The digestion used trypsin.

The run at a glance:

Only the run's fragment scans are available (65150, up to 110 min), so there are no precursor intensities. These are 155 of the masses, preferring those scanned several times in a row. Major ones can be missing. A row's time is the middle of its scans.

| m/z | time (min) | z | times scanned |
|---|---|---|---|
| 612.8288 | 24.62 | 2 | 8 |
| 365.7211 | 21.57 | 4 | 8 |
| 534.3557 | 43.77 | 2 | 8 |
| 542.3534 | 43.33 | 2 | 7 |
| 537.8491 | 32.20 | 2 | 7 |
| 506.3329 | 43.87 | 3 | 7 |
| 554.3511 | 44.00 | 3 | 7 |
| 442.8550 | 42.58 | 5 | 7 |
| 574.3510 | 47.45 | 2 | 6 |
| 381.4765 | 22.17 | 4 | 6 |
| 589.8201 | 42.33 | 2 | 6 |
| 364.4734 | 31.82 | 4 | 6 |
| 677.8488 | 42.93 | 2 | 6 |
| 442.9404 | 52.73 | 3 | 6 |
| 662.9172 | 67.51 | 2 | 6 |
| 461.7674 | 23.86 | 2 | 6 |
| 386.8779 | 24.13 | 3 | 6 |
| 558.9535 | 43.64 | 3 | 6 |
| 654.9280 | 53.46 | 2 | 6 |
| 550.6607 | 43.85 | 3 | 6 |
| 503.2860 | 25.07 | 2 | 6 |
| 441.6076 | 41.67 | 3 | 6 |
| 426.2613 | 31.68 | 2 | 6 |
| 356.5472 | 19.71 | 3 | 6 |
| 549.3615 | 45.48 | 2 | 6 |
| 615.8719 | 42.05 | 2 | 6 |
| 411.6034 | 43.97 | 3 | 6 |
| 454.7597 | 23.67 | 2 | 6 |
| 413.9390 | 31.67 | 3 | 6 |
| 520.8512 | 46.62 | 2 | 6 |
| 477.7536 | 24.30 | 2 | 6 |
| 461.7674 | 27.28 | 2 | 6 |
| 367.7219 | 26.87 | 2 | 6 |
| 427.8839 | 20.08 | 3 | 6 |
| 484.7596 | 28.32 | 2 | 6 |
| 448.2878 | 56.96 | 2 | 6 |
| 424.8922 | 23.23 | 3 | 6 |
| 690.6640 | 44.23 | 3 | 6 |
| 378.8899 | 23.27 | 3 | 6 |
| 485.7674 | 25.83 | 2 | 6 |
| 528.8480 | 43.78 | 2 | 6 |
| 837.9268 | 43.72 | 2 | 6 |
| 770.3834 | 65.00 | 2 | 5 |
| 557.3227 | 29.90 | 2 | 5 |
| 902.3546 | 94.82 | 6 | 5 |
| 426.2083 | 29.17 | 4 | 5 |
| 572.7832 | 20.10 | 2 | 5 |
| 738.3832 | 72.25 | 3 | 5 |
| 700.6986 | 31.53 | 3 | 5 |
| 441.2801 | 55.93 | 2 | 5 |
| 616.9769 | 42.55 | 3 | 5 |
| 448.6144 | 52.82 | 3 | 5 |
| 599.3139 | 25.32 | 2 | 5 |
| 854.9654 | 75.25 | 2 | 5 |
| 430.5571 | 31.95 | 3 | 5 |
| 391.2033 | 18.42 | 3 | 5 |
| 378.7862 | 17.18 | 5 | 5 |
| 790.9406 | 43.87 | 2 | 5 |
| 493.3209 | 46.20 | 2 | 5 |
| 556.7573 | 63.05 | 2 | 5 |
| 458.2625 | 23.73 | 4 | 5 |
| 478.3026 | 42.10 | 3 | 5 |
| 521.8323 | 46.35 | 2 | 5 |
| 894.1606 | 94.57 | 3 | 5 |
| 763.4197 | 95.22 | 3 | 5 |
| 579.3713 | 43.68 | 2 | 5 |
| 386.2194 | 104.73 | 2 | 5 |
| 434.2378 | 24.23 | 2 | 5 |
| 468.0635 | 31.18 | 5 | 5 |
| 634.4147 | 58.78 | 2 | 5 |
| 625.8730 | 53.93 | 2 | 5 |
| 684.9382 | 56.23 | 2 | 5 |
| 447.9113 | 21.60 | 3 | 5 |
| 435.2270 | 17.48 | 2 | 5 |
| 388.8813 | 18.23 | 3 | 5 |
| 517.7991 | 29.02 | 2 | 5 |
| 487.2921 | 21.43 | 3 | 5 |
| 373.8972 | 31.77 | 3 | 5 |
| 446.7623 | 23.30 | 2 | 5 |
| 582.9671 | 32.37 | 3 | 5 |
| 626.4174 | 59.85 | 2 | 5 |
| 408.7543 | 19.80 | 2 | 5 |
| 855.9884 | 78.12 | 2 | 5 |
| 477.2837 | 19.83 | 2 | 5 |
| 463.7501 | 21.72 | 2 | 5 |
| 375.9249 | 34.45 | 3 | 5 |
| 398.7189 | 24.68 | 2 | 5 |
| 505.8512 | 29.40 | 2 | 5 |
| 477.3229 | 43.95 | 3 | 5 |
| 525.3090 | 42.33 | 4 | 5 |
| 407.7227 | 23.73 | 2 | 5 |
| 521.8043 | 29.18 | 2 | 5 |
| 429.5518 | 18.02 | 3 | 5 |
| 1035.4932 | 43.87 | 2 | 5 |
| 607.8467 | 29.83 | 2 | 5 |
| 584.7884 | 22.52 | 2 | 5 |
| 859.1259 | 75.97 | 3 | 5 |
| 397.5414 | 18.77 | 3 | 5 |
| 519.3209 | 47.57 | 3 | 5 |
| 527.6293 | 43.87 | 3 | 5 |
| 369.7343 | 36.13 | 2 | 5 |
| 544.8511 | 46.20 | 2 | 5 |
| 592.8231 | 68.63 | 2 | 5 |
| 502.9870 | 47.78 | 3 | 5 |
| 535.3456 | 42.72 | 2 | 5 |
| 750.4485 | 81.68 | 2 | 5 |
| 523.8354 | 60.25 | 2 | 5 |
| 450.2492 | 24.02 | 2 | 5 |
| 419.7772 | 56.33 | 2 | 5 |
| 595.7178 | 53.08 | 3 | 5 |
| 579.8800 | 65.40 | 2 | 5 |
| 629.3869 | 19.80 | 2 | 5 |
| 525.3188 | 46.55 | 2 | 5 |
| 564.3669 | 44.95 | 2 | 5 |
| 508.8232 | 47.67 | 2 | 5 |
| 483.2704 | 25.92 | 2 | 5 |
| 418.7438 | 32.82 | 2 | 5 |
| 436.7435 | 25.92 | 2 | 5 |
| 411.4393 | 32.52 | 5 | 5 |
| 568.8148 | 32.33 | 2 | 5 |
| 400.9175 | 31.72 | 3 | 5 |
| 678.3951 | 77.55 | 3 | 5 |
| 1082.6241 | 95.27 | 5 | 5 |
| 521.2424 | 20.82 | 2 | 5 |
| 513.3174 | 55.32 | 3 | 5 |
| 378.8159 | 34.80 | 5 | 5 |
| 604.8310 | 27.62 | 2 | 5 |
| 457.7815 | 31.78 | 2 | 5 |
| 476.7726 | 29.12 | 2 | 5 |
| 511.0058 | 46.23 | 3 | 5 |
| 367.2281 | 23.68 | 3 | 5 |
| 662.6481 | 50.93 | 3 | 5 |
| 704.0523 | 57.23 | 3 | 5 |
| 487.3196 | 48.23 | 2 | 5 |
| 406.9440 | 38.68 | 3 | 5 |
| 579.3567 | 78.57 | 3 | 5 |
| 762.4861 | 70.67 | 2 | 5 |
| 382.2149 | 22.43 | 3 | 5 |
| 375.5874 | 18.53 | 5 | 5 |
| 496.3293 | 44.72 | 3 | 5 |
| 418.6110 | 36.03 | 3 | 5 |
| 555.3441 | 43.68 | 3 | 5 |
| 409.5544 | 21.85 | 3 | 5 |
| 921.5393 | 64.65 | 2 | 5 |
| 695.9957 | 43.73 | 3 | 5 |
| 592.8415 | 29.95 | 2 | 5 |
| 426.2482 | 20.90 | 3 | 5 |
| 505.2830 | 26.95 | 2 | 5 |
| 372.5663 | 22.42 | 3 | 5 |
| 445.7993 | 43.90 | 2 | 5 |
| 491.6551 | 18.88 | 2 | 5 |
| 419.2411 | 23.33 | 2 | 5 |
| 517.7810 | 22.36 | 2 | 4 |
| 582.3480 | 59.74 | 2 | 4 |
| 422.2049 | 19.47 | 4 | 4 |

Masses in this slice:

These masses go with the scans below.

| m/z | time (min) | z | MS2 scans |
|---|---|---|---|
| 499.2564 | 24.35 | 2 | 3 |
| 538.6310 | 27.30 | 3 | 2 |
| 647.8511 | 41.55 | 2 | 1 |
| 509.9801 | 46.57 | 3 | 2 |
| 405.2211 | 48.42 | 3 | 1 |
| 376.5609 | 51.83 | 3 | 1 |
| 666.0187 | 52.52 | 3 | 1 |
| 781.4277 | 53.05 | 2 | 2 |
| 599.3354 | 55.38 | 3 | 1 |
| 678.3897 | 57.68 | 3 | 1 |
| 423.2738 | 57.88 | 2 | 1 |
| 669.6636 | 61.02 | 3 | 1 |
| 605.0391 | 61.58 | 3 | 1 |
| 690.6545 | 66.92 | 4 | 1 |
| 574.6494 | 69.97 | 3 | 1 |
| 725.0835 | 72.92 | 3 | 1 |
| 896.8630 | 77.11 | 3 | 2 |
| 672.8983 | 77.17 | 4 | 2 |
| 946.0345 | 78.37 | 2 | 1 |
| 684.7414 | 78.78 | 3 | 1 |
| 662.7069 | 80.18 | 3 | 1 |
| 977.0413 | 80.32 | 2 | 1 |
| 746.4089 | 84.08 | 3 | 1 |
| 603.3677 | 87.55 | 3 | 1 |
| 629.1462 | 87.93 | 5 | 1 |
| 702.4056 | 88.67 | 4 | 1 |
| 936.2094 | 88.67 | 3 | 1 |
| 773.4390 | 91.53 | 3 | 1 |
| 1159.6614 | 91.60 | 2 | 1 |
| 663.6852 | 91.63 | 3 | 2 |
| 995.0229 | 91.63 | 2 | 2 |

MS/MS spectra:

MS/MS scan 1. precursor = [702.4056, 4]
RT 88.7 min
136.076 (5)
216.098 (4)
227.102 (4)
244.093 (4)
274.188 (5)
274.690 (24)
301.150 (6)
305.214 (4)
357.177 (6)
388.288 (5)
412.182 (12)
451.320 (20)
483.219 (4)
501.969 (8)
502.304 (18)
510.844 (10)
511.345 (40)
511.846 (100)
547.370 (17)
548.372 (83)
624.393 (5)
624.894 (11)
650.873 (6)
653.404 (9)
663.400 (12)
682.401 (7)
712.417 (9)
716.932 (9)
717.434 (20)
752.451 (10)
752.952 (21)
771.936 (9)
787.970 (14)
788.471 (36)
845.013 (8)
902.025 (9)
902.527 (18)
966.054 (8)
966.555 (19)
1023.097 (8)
Fragment matches:
274.188	y2
305.214	whole tag
650.873	b6++
712.417	y6
771.936	b8++
Peptide call: [+304.2071]-SFDDK[+304.2071]VLEIPQTLPMLPVR (confidence 0.60)

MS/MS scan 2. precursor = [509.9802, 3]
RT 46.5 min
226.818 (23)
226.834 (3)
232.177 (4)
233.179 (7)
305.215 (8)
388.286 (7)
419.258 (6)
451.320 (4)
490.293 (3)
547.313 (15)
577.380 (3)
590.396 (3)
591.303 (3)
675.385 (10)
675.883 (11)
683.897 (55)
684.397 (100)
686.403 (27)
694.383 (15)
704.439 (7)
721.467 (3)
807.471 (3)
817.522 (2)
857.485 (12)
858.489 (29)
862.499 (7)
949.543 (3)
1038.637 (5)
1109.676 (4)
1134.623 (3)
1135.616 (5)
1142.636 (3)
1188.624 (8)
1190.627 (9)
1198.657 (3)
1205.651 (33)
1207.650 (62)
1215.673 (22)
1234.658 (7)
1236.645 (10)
Fragment matches:
305.215	whole tag
419.258	b1
490.293	b2
547.313	b3
590.396	y2-NH3
694.383	b4
704.439	y3-NH3
721.467	y3
807.471	b5
817.522	y4-NH3
1038.637	y6
1109.676	y7
Peptide call: [+304.2071]-NAGFINK[+304.2071]R (confidence 0.90)

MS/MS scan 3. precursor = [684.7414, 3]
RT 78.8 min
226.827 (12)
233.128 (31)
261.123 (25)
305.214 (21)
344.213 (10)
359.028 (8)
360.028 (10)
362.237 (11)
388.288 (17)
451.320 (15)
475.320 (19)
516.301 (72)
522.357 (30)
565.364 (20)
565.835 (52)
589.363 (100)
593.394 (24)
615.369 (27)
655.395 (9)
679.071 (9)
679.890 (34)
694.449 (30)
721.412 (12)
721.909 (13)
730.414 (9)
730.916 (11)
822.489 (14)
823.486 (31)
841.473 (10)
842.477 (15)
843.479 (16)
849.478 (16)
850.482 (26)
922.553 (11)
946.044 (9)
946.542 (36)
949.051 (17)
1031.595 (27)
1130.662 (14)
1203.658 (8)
Fragment matches:
305.214	whole tag
516.301	b6++
522.357	y2
565.835	b7++
593.394	y3
615.369	b8++
679.071	p-NH3+++
679.890	b9++
721.412	b10-H2O++
721.909	b10-NH3++
730.414	b10++
730.916	b10++ M+1
823.486	y5
922.553	y6
1031.595	b6
1130.662	b7
Peptide call: [+304.2071]-RWALAEVVETAK[+304.2071]A (confidence 0.99)

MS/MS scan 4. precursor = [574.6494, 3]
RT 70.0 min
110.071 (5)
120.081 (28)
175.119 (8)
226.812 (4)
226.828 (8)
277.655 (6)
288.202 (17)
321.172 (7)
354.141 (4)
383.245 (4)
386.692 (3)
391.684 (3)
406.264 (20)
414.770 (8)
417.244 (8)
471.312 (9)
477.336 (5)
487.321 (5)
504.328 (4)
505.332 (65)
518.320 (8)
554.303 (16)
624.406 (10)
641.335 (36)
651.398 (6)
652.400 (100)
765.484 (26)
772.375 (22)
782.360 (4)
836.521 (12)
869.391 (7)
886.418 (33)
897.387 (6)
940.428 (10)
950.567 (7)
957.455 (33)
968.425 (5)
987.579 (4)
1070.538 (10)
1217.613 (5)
Fragment matches:
110.071	Imm-H
120.081	Imm-F
175.119	y1
277.655	y4++
288.202	y2
321.172	y5++
354.141	int(SHE)
386.692	y6++
406.264	b1
417.244	y3
477.336	a2
487.321	b2-H2O
505.332	b2
554.303	y4
624.406	a3
641.335	y5
652.400	b3
765.484	b4
772.375	y6
836.521	b5
869.391	y7-NH3
886.418	y7
940.428	y8-NH3
950.567	b6
957.455	y8
1070.538	y9
1217.613	y10
Peptide call: [+304.2071]-TVFLANMSHEIR (confidence 0.95)

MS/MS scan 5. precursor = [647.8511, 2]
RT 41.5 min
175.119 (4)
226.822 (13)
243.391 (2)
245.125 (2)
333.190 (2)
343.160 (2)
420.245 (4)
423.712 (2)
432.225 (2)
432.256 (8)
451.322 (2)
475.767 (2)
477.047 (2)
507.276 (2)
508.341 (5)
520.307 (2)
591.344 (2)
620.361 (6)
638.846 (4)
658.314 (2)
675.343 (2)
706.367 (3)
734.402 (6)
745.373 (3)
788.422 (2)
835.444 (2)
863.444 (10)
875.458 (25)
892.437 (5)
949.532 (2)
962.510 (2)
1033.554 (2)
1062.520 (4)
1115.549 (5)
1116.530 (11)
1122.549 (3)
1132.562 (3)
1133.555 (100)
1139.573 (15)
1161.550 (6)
Fragment matches:
175.119	y1
245.125	y2-NH3
333.190	y3
343.160	int(NEV)
420.245	b1
432.256	y4
507.276	b2
620.361	b3
638.846	p-H2O++
658.314	y6-NH3
675.343	y6
734.402	b4
788.422	y7
835.444	a5
863.444	b5
875.458	y8
962.510	b6
1033.554	b7
Peptide call: [+304.2071]-DSLNEVASR (confidence 0.99)

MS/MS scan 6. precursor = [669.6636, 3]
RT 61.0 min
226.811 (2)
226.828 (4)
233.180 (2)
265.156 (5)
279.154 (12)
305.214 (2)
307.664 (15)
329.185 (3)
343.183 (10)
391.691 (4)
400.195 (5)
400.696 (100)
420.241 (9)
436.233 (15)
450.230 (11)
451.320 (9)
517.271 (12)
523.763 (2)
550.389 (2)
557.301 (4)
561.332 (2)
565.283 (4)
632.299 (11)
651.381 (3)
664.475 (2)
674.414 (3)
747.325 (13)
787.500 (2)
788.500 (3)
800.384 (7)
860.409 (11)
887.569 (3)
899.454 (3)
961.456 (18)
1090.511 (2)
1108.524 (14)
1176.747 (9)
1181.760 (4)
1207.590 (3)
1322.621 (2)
Fragment matches:
279.154	b2++
305.214	whole tag
307.664	b3++
343.183	b4++
391.691	b5-H2O++
400.195	y3-H2O
400.696	b5++
420.241	b1
450.230	b6++
517.271	y4
523.763	b7++
557.301	b2
565.283	b8-H2O++
632.299	y5
747.325	y6
800.384	b5
860.409	y7
899.454	b6
961.456	y8
1090.511	y9-H2O
1108.524	y9
1207.590	y10
1322.621	y11
Peptide call: [+304.2071]-DHGADVFTLDDVNER (confidence 0.99)

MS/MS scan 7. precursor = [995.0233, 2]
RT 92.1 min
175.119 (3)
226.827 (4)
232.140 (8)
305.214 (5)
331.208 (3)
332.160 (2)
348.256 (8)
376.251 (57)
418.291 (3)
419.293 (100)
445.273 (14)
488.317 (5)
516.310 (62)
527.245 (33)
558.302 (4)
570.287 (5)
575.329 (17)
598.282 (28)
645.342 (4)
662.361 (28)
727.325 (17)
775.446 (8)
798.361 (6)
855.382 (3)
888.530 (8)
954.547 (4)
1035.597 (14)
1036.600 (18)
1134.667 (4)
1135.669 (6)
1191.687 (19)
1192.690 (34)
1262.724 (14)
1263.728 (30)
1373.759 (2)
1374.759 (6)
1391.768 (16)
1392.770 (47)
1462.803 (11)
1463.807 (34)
Fragment matches:
175.119	y1
232.140	y2
305.214	whole tag
331.208	y3
332.160	int(SPF)
348.256	a1
376.251	b1
527.245	b2
558.302	y5-NH3
570.287	a3
575.329	y5
598.282	b3
662.361	y6
727.325	b4
775.446	y7
798.361	b5
855.382	b6
888.530	y8
1035.597	y9
1134.667	y10
1191.687	y11
1262.724	y12
1373.759	y13-H2O
1391.768	y13
1462.803	y14
Peptide call: [+304.2071]-AC[+47.9847]AEAGVFLISPFVGR (confidence 0.90)

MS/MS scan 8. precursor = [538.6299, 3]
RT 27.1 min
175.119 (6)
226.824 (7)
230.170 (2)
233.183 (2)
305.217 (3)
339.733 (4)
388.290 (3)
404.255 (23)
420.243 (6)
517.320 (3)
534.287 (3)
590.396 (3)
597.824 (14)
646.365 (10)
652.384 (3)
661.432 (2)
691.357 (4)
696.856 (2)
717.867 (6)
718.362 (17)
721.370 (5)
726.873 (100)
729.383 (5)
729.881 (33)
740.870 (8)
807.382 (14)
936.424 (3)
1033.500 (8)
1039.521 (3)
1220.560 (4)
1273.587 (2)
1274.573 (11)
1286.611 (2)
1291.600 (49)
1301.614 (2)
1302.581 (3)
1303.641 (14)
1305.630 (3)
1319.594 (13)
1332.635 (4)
Fragment matches:
175.119	y1
305.217	whole tag
339.733	y3++
404.255	y4++
420.243	b1
534.287	b2
590.396	y2-NH3
597.824	y8++
661.432	y3-NH3
807.382	b5
936.424	b6
Peptide call: [+304.2071]-DNTGDEAK[+304.2071]R (confidence 0.99)

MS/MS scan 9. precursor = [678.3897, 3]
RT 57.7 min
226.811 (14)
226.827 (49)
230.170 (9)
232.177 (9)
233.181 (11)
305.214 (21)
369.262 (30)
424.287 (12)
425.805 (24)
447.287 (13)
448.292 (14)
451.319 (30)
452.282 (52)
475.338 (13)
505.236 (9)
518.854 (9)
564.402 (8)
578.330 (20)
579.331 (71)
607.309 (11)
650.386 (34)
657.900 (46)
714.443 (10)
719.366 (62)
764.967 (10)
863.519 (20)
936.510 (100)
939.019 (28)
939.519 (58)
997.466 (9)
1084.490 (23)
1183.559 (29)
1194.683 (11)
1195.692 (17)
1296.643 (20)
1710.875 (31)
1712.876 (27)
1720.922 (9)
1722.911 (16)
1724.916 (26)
Fragment matches:
305.214	whole tag
369.262	b1++
425.805	b2++
475.338	b3++
505.236	y4
518.854	b4++
657.900	b6++
714.443	b7++
719.366	y6
764.967	b8++
997.466	y8
1084.490	y9
1183.559	y10
1296.643	y11
Peptide call: [+304.2071]-K[+304.2071]IVSYDLTSQDR (confidence 0.99)

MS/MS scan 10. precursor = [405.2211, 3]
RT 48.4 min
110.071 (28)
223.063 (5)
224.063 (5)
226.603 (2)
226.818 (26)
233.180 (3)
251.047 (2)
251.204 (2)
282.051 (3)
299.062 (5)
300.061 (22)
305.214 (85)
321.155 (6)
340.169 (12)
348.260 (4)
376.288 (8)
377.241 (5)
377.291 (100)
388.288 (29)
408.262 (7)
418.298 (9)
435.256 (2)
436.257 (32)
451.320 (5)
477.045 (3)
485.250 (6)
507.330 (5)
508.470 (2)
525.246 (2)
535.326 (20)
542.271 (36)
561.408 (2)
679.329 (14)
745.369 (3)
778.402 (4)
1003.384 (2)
Fragment matches:
110.071	Imm-H
305.214	whole tag
321.155	y2-NH3
340.169	y5++
408.262	a1
436.257	b1
485.250	y3
507.330	a2
525.246	y4-NH3
535.326	b2
542.271	y4
679.329	y5
778.402	y6
Peptide call: [+304.2071]-MVHGFYR (confidence 0.80)

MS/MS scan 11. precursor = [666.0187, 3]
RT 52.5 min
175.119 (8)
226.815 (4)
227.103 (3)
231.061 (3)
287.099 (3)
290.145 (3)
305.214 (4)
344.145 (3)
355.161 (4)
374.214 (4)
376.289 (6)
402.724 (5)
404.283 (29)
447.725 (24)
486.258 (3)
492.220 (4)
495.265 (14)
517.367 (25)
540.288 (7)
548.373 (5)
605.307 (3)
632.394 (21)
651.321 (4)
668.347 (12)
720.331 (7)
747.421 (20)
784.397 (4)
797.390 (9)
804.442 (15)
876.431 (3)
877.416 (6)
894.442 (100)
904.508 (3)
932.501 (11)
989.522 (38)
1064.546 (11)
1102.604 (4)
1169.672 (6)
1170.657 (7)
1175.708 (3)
Fragment matches:
175.119	y1
227.103	int(PE)
231.061	int(DD)
290.145	y2
305.214	whole tag
344.145	int(IDD)
355.161	int(PEQ)
376.289	a1
404.283	b1
447.725	y7++
492.220	int(PEQH)
495.265	y8-H2O++
517.367	b2
540.288	y4
605.307	int(PEQHL)
632.394	b3
651.321	y5-NH3
668.347	y5
720.331	int(PEQHLD)
747.421	b4
797.390	y6
804.442	b5
876.431	y7-H2O
877.416	y7-NH3
894.442	y7
904.508	a6
932.501	b6
989.522	b7
1064.546	y9
1102.604	b8
Peptide call: [+304.2071]-VIDDGQGIPEQHLDR (confidence 0.99)

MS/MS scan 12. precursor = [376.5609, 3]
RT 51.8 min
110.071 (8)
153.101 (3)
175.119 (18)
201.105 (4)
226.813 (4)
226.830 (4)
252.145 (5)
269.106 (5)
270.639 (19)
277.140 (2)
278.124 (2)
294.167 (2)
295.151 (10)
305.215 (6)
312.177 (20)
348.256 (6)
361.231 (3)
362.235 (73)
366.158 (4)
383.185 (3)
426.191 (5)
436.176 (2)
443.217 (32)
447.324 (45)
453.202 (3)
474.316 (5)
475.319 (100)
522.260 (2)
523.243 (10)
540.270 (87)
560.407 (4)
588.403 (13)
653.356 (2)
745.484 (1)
Fragment matches:
110.071	Imm-H
175.119	y1
269.106	int(MH)
270.639	y4++
294.167	y2-H2O
295.151	y2-NH3
305.215	whole tag
312.177	y2
362.235	b1
366.158	int(PMH)
426.191	y3-NH3
443.217	y3
447.324	a2
475.319	b2
522.260	y4-H2O
523.243	y4-NH3
540.270	y4
560.407	a3
588.403	b3
653.356	y5
Peptide call: [+304.2071]-GLLPMHR (confidence 0.99)

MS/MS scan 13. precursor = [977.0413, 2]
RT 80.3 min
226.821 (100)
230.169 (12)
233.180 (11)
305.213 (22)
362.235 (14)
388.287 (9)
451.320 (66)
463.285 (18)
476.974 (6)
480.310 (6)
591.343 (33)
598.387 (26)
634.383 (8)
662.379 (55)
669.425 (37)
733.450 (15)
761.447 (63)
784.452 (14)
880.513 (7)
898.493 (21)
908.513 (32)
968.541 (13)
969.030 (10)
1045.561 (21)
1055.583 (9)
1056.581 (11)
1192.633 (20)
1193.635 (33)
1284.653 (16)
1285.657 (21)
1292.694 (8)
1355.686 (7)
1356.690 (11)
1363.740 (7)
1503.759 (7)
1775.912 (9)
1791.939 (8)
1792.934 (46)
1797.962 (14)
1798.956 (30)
Fragment matches:
305.213	whole tag
362.235	b1
451.320	y1
463.285	b2
591.343	b3
598.387	y2
634.383	a4
662.379	b4
669.425	y3
733.450	a5
761.447	b5
784.452	y4
898.493	y5
908.513	b6
1045.561	y6
1055.583	b7
1056.581	b7 M+1
1192.633	y7
1284.653	b9
1285.657	b9 M+1
1355.686	b10
1356.690	b10 M+1
Peptide call: [+304.2071]-GTQAVFFNDAFK[+304.2071] (confidence 0.99)

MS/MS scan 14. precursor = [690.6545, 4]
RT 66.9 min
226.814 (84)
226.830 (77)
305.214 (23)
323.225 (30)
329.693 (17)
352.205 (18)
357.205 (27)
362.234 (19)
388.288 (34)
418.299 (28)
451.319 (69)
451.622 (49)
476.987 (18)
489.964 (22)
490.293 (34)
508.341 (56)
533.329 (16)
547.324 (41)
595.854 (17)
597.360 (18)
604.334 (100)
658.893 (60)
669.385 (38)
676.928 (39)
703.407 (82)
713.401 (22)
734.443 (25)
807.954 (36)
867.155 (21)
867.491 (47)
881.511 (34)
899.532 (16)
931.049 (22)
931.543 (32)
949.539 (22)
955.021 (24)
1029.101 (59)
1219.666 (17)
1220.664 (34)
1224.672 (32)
Fragment matches:
305.214	whole tag
362.234	b1
451.319	y1
451.622	y6+++
489.964	y7+++
490.293	b2
604.334	b3
676.928	y6++
703.407	b4
734.443	y7++
881.511	y9++
899.532	b6
931.049	y10++
931.543	y10++ M+1
1029.101	y12++
Peptide call: [+304.2071]-GQNVPVVFFN[+0.9840]K[+304.2071]EPSRK[+304.2071] (confidence 0.99)

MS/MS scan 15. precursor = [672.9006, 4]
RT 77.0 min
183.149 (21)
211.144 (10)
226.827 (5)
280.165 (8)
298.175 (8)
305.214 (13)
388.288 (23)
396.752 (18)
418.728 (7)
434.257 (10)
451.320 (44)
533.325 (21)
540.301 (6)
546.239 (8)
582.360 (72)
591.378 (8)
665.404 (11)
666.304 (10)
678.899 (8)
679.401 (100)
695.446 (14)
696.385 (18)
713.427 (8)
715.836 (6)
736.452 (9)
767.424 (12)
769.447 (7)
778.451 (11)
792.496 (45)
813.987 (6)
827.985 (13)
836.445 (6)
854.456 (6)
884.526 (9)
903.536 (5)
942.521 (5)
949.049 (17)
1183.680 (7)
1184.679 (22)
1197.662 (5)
Fragment matches:
183.149	int(PI-CO)
211.144	int(PI)
280.165	int(PTV-H2O)
298.175	int(PTV)
305.214	whole tag
396.752	y4++
434.257	b1
451.320	y1
533.325	b2
540.301	int(PTVLE)
582.360	y2
591.378	int(SAK[+304.2071])
679.401	b7++
695.446	y3
696.385	b3
767.424	b4
769.447	b9-H2O++
778.451	b9++
792.496	y4
827.985	b10++
836.445	b5-H2O
854.456	b5
884.526	b11++
903.536	y5-H2O
949.049	b12++
Peptide call: [+304.2071]-EVYASAK[+304.2071]PTVLEPIMK[+304.2071] (confidence 0.98)

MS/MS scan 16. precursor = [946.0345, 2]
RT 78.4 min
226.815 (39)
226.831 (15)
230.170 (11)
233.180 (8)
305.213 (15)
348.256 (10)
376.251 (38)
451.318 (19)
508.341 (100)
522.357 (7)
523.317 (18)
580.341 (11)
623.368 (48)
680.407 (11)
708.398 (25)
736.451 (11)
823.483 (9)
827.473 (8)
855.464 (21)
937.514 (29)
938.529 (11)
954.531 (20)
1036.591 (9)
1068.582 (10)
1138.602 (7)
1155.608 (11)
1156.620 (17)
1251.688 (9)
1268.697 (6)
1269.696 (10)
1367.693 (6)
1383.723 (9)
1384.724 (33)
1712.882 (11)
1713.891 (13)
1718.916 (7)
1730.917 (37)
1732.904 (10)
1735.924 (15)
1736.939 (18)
Fragment matches: none made
Peptide call: none found

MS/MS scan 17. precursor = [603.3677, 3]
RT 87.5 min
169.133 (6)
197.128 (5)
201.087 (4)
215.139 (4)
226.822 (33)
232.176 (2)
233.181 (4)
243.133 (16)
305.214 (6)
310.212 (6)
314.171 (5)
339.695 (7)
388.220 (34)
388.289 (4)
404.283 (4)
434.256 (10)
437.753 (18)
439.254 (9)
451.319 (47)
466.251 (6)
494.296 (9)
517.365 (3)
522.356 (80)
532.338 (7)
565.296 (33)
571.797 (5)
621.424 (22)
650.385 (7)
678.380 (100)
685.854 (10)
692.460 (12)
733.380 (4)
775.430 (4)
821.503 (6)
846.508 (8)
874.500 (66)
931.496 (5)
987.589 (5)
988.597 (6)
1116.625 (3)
Fragment matches:
169.133	int(PV-CO)
197.128	int(PV)
201.087	int(EA)
215.139	int(LE-CO)
243.133	int(LE)
305.214	whole tag
310.212	int(LPV)
314.171	int(LEA)
434.256	b1
439.254	int(PVLE)
451.319	y1
522.356	y2
565.296	b2
621.424	y3
650.385	a3
678.380	b3
692.460	y4
775.430	b4
821.503	y5
846.508	a5
874.500	b5
987.589	b6
988.597	b6 M+1
1116.625	b7
Peptide call: [+304.2071]-EMLPVLEAVAK[+304.2071] (confidence 0.99)

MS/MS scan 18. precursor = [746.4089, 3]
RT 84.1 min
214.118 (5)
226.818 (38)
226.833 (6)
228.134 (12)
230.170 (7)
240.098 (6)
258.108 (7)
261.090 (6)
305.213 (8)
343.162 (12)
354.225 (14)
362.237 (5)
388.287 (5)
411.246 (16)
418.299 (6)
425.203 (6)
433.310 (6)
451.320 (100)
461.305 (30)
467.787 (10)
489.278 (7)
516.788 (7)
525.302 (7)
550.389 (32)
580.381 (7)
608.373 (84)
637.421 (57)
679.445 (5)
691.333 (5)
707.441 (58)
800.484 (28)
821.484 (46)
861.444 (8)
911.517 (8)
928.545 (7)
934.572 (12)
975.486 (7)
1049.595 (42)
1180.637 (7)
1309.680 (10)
Fragment matches:
214.118	int(VN)
228.134	int(NL)
240.098	int(EQ-H2O)
258.108	int(EQ)
261.090	int(ME)
305.213	whole tag
343.162	int(NLD)
362.237	b1
433.310	a2
451.320	y1
461.305	b2
550.389	y2
580.381	a3
608.373	b3
637.421	y3
679.445	a4
707.441	b4
800.484	y4
821.484	b5
911.517	y5-NH3
928.545	y5
934.572	b6
1049.595	b7
1180.637	b8
1309.680	b9
Peptide call: [+304.2071]-GVFVNLDMEQYSVK[+304.2071] (confidence 0.99)

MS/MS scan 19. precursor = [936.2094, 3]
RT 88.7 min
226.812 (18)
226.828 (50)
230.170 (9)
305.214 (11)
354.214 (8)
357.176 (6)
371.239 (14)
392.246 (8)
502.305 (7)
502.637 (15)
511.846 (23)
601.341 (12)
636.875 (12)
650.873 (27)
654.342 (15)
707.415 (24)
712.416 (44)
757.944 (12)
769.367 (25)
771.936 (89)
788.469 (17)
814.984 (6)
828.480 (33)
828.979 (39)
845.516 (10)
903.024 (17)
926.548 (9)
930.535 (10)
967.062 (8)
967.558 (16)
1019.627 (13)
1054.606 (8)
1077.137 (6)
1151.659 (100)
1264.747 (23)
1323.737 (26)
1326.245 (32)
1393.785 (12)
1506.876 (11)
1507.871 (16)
Fragment matches:
305.214	whole tag
354.214	y3-NH3
371.239	y3
392.246	b1
601.341	b5++
650.873	b6++
654.342	b3
707.415	b7++
712.416	y6
769.367	b4
771.936	b8++
828.480	b9++
828.979	b9++ M+1
926.548	y8
930.535	p-NH3+++
1019.627	y15++
1054.606	y9
1077.137	y16++
1151.659	y10
1264.747	y11
1393.785	y12
1506.876	y13
1507.871	y13 M+1
Peptide call: [+304.2071]-SFDDK[+304.2071]VLEIPQTLPMLPVR (confidence 0.99)

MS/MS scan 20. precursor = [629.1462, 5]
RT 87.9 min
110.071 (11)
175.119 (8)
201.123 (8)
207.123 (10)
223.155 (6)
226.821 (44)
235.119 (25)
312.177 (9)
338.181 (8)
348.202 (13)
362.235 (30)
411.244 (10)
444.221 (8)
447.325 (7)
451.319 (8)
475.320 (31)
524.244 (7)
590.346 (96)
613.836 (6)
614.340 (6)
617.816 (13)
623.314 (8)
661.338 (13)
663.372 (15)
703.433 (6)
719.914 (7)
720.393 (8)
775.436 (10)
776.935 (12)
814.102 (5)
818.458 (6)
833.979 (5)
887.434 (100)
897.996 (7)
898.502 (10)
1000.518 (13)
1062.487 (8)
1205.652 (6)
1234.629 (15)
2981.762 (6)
Fragment matches:
110.071	Imm-H
175.119	y1
207.123	int(PH-CO)
235.119	int(PH)
312.177	y2
338.181	int(THV)
348.202	int(LPH)
362.235	b1
411.244	y3
444.221	y7++
447.325	a2
475.320	b2
590.346	b3
613.836	b9++
614.340	b9++ M+1
617.816	y10++
661.338	y5
663.372	b10++
703.433	b4
719.914	b11++
776.935	b12++
818.458	b5
887.434	y7
897.996	b14++
898.502	b14++ M+1
1000.518	y8
1234.629	y10
Peptide call: [+304.2071]-GIDIDGITHVINLELPHIPESYVHR (confidence 0.99)

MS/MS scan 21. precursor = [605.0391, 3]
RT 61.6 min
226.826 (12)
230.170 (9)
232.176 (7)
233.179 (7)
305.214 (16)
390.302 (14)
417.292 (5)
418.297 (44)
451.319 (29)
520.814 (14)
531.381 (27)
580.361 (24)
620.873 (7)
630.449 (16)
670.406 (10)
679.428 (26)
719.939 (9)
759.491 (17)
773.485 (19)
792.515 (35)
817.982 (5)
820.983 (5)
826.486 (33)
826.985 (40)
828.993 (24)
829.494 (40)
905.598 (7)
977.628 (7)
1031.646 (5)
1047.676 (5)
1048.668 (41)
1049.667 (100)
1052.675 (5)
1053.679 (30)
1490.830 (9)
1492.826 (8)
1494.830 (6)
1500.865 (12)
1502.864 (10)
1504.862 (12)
Fragment matches:
305.214	whole tag
520.814	b4++
620.873	b6++
670.406	b7++
719.939	b8++
773.485	y7
Peptide call: [+304.2071]-SK[+304.2071]TDISVVLSR (confidence 0.90)

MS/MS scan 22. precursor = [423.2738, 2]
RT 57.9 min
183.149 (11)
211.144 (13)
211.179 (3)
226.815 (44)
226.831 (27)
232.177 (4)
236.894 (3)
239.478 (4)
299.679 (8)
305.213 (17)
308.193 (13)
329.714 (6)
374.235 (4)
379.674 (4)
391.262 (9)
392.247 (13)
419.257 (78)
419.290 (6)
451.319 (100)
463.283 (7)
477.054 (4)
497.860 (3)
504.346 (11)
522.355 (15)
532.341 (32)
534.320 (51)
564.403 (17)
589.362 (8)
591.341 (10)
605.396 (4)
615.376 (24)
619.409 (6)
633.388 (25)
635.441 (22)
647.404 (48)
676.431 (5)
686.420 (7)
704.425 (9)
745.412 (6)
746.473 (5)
Fragment matches: none made
Peptide call: no confident match

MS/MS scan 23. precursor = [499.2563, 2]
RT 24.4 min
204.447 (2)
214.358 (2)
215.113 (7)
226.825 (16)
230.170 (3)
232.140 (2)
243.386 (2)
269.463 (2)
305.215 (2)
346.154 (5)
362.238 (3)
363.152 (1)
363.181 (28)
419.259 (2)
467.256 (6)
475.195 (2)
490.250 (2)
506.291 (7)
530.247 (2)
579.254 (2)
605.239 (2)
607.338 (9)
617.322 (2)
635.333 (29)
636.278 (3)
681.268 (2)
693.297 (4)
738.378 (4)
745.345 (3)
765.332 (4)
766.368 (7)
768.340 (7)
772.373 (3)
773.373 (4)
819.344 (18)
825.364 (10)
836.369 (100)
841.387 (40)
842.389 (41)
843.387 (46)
Fragment matches:
215.113	y2-NH3
232.140	y2
305.215	whole tag
346.154	y3-NH3
362.238	b1
363.181	y3
419.259	b2
475.195	y4-NH3
490.250	p-H2O++
506.291	b3
579.254	y5
607.338	a4
617.322	b4-H2O
635.333	b4
636.278	y6
738.378	a5
766.368	b5
Peptide call: [+304.2071]-GGSEMGR (confidence 0.99)

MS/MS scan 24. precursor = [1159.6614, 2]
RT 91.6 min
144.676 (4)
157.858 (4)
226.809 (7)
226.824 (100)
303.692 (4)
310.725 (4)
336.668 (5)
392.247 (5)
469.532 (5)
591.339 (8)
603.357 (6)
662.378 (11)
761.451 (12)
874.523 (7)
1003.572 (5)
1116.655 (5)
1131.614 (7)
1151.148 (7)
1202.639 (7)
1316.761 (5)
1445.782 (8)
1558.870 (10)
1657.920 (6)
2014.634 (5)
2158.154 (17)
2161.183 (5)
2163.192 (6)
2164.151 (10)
Fragment matches:
392.247	b1
591.339	b3
603.357	y5
662.378	b4
761.451	b5
874.523	b6
1003.572	b7
1116.655	b8
1131.614	y11
1151.148	p-NH3++
1202.639	y12
Peptide call: [+304.2071]-SAQAVIELAAEGATVPFIAR (confidence 0.90)

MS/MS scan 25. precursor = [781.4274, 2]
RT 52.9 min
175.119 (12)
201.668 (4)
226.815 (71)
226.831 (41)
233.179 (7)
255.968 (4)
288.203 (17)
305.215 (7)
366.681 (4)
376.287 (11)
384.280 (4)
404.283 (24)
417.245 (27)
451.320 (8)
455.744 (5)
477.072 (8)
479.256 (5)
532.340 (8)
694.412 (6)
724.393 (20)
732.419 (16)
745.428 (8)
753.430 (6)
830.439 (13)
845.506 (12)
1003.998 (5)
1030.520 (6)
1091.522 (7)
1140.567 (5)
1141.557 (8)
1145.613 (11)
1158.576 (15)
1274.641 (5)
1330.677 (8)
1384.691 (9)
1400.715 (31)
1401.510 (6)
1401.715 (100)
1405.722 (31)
Fragment matches:
175.119	y1
288.203	y2
305.215	whole tag
376.287	a1
404.283	b1
417.245	y3
532.340	b2
732.419	b4
830.439	y7
845.506	b5
1030.520	y9
1140.567	y10-H2O
1141.557	y10-NH3
1145.613	b8
1158.576	y10
1274.641	b9
Peptide call: [+304.2071]-VQAQ[+0.9840]IQGDEIR (confidence 0.98)

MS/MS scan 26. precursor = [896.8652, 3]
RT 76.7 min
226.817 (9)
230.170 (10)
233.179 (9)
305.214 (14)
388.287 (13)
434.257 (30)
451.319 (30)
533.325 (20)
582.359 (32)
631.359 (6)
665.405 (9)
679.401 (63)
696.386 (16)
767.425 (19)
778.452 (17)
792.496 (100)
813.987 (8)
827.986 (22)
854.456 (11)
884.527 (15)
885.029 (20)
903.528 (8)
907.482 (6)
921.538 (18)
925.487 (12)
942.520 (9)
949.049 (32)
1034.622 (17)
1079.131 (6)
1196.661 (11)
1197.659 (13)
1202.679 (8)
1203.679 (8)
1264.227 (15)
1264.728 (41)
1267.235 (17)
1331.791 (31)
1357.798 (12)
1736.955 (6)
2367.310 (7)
The same neutral mass as scan 15, at another charge and at about the same time. Shared peaks include scan 15's b7++, b9++, b10++, b11++, b12++, y1, y2 and y4.
Fragment matches:
305.214	whole tag
434.257	b1
451.319	y1
533.325	b2
582.359	y2
679.401	b7++
696.386	b3
767.425	b4
778.452	b9++
792.496	y4
827.986	b10++
854.456	b5
884.527	b11++
885.029	b11++ M+1
903.528	y5-H2O
907.482	b6-H2O
921.538	y5
925.487	b6
949.049	b12++
1034.622	y6
1331.791	y9
1357.798	b7
Peptide call: [+304.2071]-EVYASAK[+304.2071]PTVLEPIMK[+304.2071] (confidence 0.98)

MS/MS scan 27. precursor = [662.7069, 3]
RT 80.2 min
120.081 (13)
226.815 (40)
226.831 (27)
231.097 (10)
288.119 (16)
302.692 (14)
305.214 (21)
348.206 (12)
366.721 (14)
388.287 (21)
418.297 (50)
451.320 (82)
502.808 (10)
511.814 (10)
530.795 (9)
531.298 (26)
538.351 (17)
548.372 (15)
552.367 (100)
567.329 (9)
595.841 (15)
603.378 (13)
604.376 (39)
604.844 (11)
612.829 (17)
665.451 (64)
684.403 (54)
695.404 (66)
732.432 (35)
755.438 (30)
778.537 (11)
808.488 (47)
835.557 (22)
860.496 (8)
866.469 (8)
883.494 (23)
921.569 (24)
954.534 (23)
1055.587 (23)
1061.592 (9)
Fragment matches:
305.214	whole tag
418.297	b1
604.376	b2
684.403	y6
732.432	b3
755.438	y7
860.496	b4
866.469	y8-NH3
883.494	y8
954.534	y9
1055.587	y10
Peptide call: [+304.2071]-IWQQATAQAPALLDR (confidence 0.99)

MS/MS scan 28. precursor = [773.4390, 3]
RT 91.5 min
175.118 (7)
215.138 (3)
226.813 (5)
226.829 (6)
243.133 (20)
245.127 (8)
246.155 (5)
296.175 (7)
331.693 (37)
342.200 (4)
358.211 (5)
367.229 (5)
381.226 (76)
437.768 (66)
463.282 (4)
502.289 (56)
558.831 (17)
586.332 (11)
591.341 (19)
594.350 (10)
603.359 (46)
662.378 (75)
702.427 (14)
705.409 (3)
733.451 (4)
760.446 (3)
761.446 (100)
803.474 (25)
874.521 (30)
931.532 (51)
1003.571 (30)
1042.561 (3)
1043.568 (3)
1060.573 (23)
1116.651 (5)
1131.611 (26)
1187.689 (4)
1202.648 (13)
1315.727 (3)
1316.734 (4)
Same neutral mass as scan 24, at another charge and at about the same time. Shared peaks include that scan's b4, b5, b6, b7, b8, y5, y11 and y12.
Fragment matches:
175.118	y1
215.138	int(IE-CO)
243.133	int(IE)
245.127	int(PF)
246.155	y2
342.200	int(VIE)
358.211	int(PFI)
463.282	b2
586.332	y5-NH3
591.341	b3
603.359	y5
662.378	b4
702.427	y6
733.451	a5
761.446	b5
803.474	y7
874.521	b6
931.532	y9
1003.571	b7
1042.561	y10-H2O
1043.568	y10-H2O M+1
1060.573	y10
1116.651	b8
1131.611	y11
1187.689	b9
1202.648	y12
1315.727	y13
1316.734	y13 M+1
Peptide call: [+304.2071]-SAQAVIELAAEGATVPFIAR (confidence 0.99)

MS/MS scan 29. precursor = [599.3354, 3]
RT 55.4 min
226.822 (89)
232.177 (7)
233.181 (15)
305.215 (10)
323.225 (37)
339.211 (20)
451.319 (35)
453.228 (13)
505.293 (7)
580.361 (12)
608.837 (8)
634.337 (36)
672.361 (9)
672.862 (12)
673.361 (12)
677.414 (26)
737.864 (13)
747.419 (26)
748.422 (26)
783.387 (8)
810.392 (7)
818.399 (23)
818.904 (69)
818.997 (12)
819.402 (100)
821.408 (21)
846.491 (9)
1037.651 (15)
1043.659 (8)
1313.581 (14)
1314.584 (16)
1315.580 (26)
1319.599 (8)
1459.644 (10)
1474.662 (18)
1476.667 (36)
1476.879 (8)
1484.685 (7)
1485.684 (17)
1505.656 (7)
Fragment matches:
305.215	whole tag
339.211	y3++
451.319	y1
505.293	b2
580.361	y2
634.337	b3
677.414	y3
747.419	b4
846.491	b5
Peptide call: [+304.2071]-AEEIVASDPEK[+304.2071] (confidence 0.99)

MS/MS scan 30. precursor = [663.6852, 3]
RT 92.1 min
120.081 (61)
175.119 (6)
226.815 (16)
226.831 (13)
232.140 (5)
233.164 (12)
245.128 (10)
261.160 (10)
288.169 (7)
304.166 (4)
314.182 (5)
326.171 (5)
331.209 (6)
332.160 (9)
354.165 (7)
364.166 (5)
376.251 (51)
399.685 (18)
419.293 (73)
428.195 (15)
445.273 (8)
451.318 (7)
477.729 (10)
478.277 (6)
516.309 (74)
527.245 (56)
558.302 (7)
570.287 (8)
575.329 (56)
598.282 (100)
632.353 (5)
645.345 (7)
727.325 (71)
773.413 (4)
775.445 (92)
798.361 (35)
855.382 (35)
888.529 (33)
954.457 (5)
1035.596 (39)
Same neutral mass as scan 7, in a different charge state and at about the same time. The peaks in common include that scan's b6, y1, y2, y3, y5, y7, y8 and y9.
Fragment matches:
120.081	Imm-F
175.119	y1
232.140	y2
233.164	int(FL-CO)
245.128	int(PF)
261.160	int(FL)
288.169	y5++
304.166	int(GVF)
314.182	y3-NH3
331.209	y3
332.160	int(SPF)
376.251	b1
478.277	y4
527.245	b2
558.302	y5-NH3
570.287	a3
575.329	y5
598.282	b3
727.325	b4
775.445	y7
798.361	b5
855.382	b6
888.529	y8
954.457	b7
1035.596	y9
Peptide call: [+304.2071]-AC[+47.9847]AEAGVFLISPFVGR (confidence 0.90)

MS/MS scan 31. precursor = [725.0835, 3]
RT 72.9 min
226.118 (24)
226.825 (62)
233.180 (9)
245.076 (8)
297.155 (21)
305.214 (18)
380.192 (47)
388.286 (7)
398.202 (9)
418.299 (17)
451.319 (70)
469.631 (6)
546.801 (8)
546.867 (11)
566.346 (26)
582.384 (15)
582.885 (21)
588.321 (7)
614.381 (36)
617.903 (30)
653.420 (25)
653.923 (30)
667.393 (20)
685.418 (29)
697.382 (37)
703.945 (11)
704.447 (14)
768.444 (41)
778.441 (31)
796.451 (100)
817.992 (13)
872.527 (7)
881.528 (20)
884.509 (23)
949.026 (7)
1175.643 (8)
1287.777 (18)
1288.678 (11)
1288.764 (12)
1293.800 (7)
Fragment matches:
297.155	int(PQA)
305.214	whole tag
398.202	int(PQAT)
451.319	y1
566.346	y2
667.393	y3
697.382	b4
768.444	y4
778.441	b5-H2O
796.451	b5
881.528	y5
1175.643	b9-H2O
Peptide call: [+304.2071]-FGTSVPQATVLTTDK[+304.2071] (confidence 0.99)

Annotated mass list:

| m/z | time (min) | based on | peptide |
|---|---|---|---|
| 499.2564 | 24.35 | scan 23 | [+304.2071]-GGSEMGR |
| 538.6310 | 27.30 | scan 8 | [+304.2071]-DNTGDEAK[+304.2071]R |
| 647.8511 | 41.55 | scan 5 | [+304.2071]-DSLNEVASR |
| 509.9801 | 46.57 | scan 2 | [+304.2071]-NAGFINK[+304.2071]R |
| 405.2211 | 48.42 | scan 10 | [+304.2071]-MVHGFYR (uncertain) |
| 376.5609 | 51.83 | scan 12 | [+304.2071]-GLLPMHR |
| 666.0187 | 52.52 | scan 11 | [+304.2071]-VIDDGQGIPEQHLDR |
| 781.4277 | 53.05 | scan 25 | [+304.2071]-VQAQ[+0.9840]IQGDEIR |
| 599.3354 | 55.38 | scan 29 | [+304.2071]-AEEIVASDPEK[+304.2071] |
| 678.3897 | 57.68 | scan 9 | [+304.2071]-K[+304.2071]IVSYDLTSQDR |
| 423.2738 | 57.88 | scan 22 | unknown |
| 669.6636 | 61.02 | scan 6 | [+304.2071]-DHGADVFTLDDVNER |
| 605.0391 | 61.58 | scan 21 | [+304.2071]-SK[+304.2071]TDISVVLSR |
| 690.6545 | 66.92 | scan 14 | [+304.2071]-GQNVPVVFFN[+0.9840]K[+304.2071]EPSRK[+304.2071] |
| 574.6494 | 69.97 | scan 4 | [+304.2071]-TVFLANMSHEIR |
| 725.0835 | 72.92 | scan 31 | [+304.2071]-FGTSVPQATVLTTDK[+304.2071] |
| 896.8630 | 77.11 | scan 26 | [+304.2071]-EVYASAK[+304.2071]PTVLEPIMK[+304.2071] |
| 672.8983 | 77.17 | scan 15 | [+304.2071]-EVYASAK[+304.2071]PTVLEPIMK[+304.2071] |
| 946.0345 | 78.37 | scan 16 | unknown |
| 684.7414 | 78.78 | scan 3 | [+304.2071]-RWALAEVVETAK[+304.2071]A |
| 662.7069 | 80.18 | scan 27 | [+304.2071]-IWQQATAQAPALLDR |
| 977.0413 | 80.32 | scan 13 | [+304.2071]-GTQAVFFNDAFK[+304.2071] |
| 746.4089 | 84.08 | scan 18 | [+304.2071]-GVFVNLDMEQYSVK[+304.2071] |
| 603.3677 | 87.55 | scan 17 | [+304.2071]-EMLPVLEAVAK[+304.2071] |
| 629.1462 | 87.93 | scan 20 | [+304.2071]-GIDIDGITHVINLELPHIPESYVHR |
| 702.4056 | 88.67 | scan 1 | [+304.2071]-SFDDK[+304.2071]VLEIPQTLPMLPVR (uncertain) |
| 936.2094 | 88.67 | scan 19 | [+304.2071]-SFDDK[+304.2071]VLEIPQTLPMLPVR |
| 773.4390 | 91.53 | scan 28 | [+304.2071]-SAQAVIELAAEGATVPFIAR |
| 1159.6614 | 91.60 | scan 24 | [+304.2071]-SAQAVIELAAEGATVPFIAR |
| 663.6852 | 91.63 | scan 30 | [+304.2071]-AC[+47.9847]AEAGVFLISPFVGR |
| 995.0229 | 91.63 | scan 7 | [+304.2071]-AC[+47.9847]AEAGVFLISPFVGR |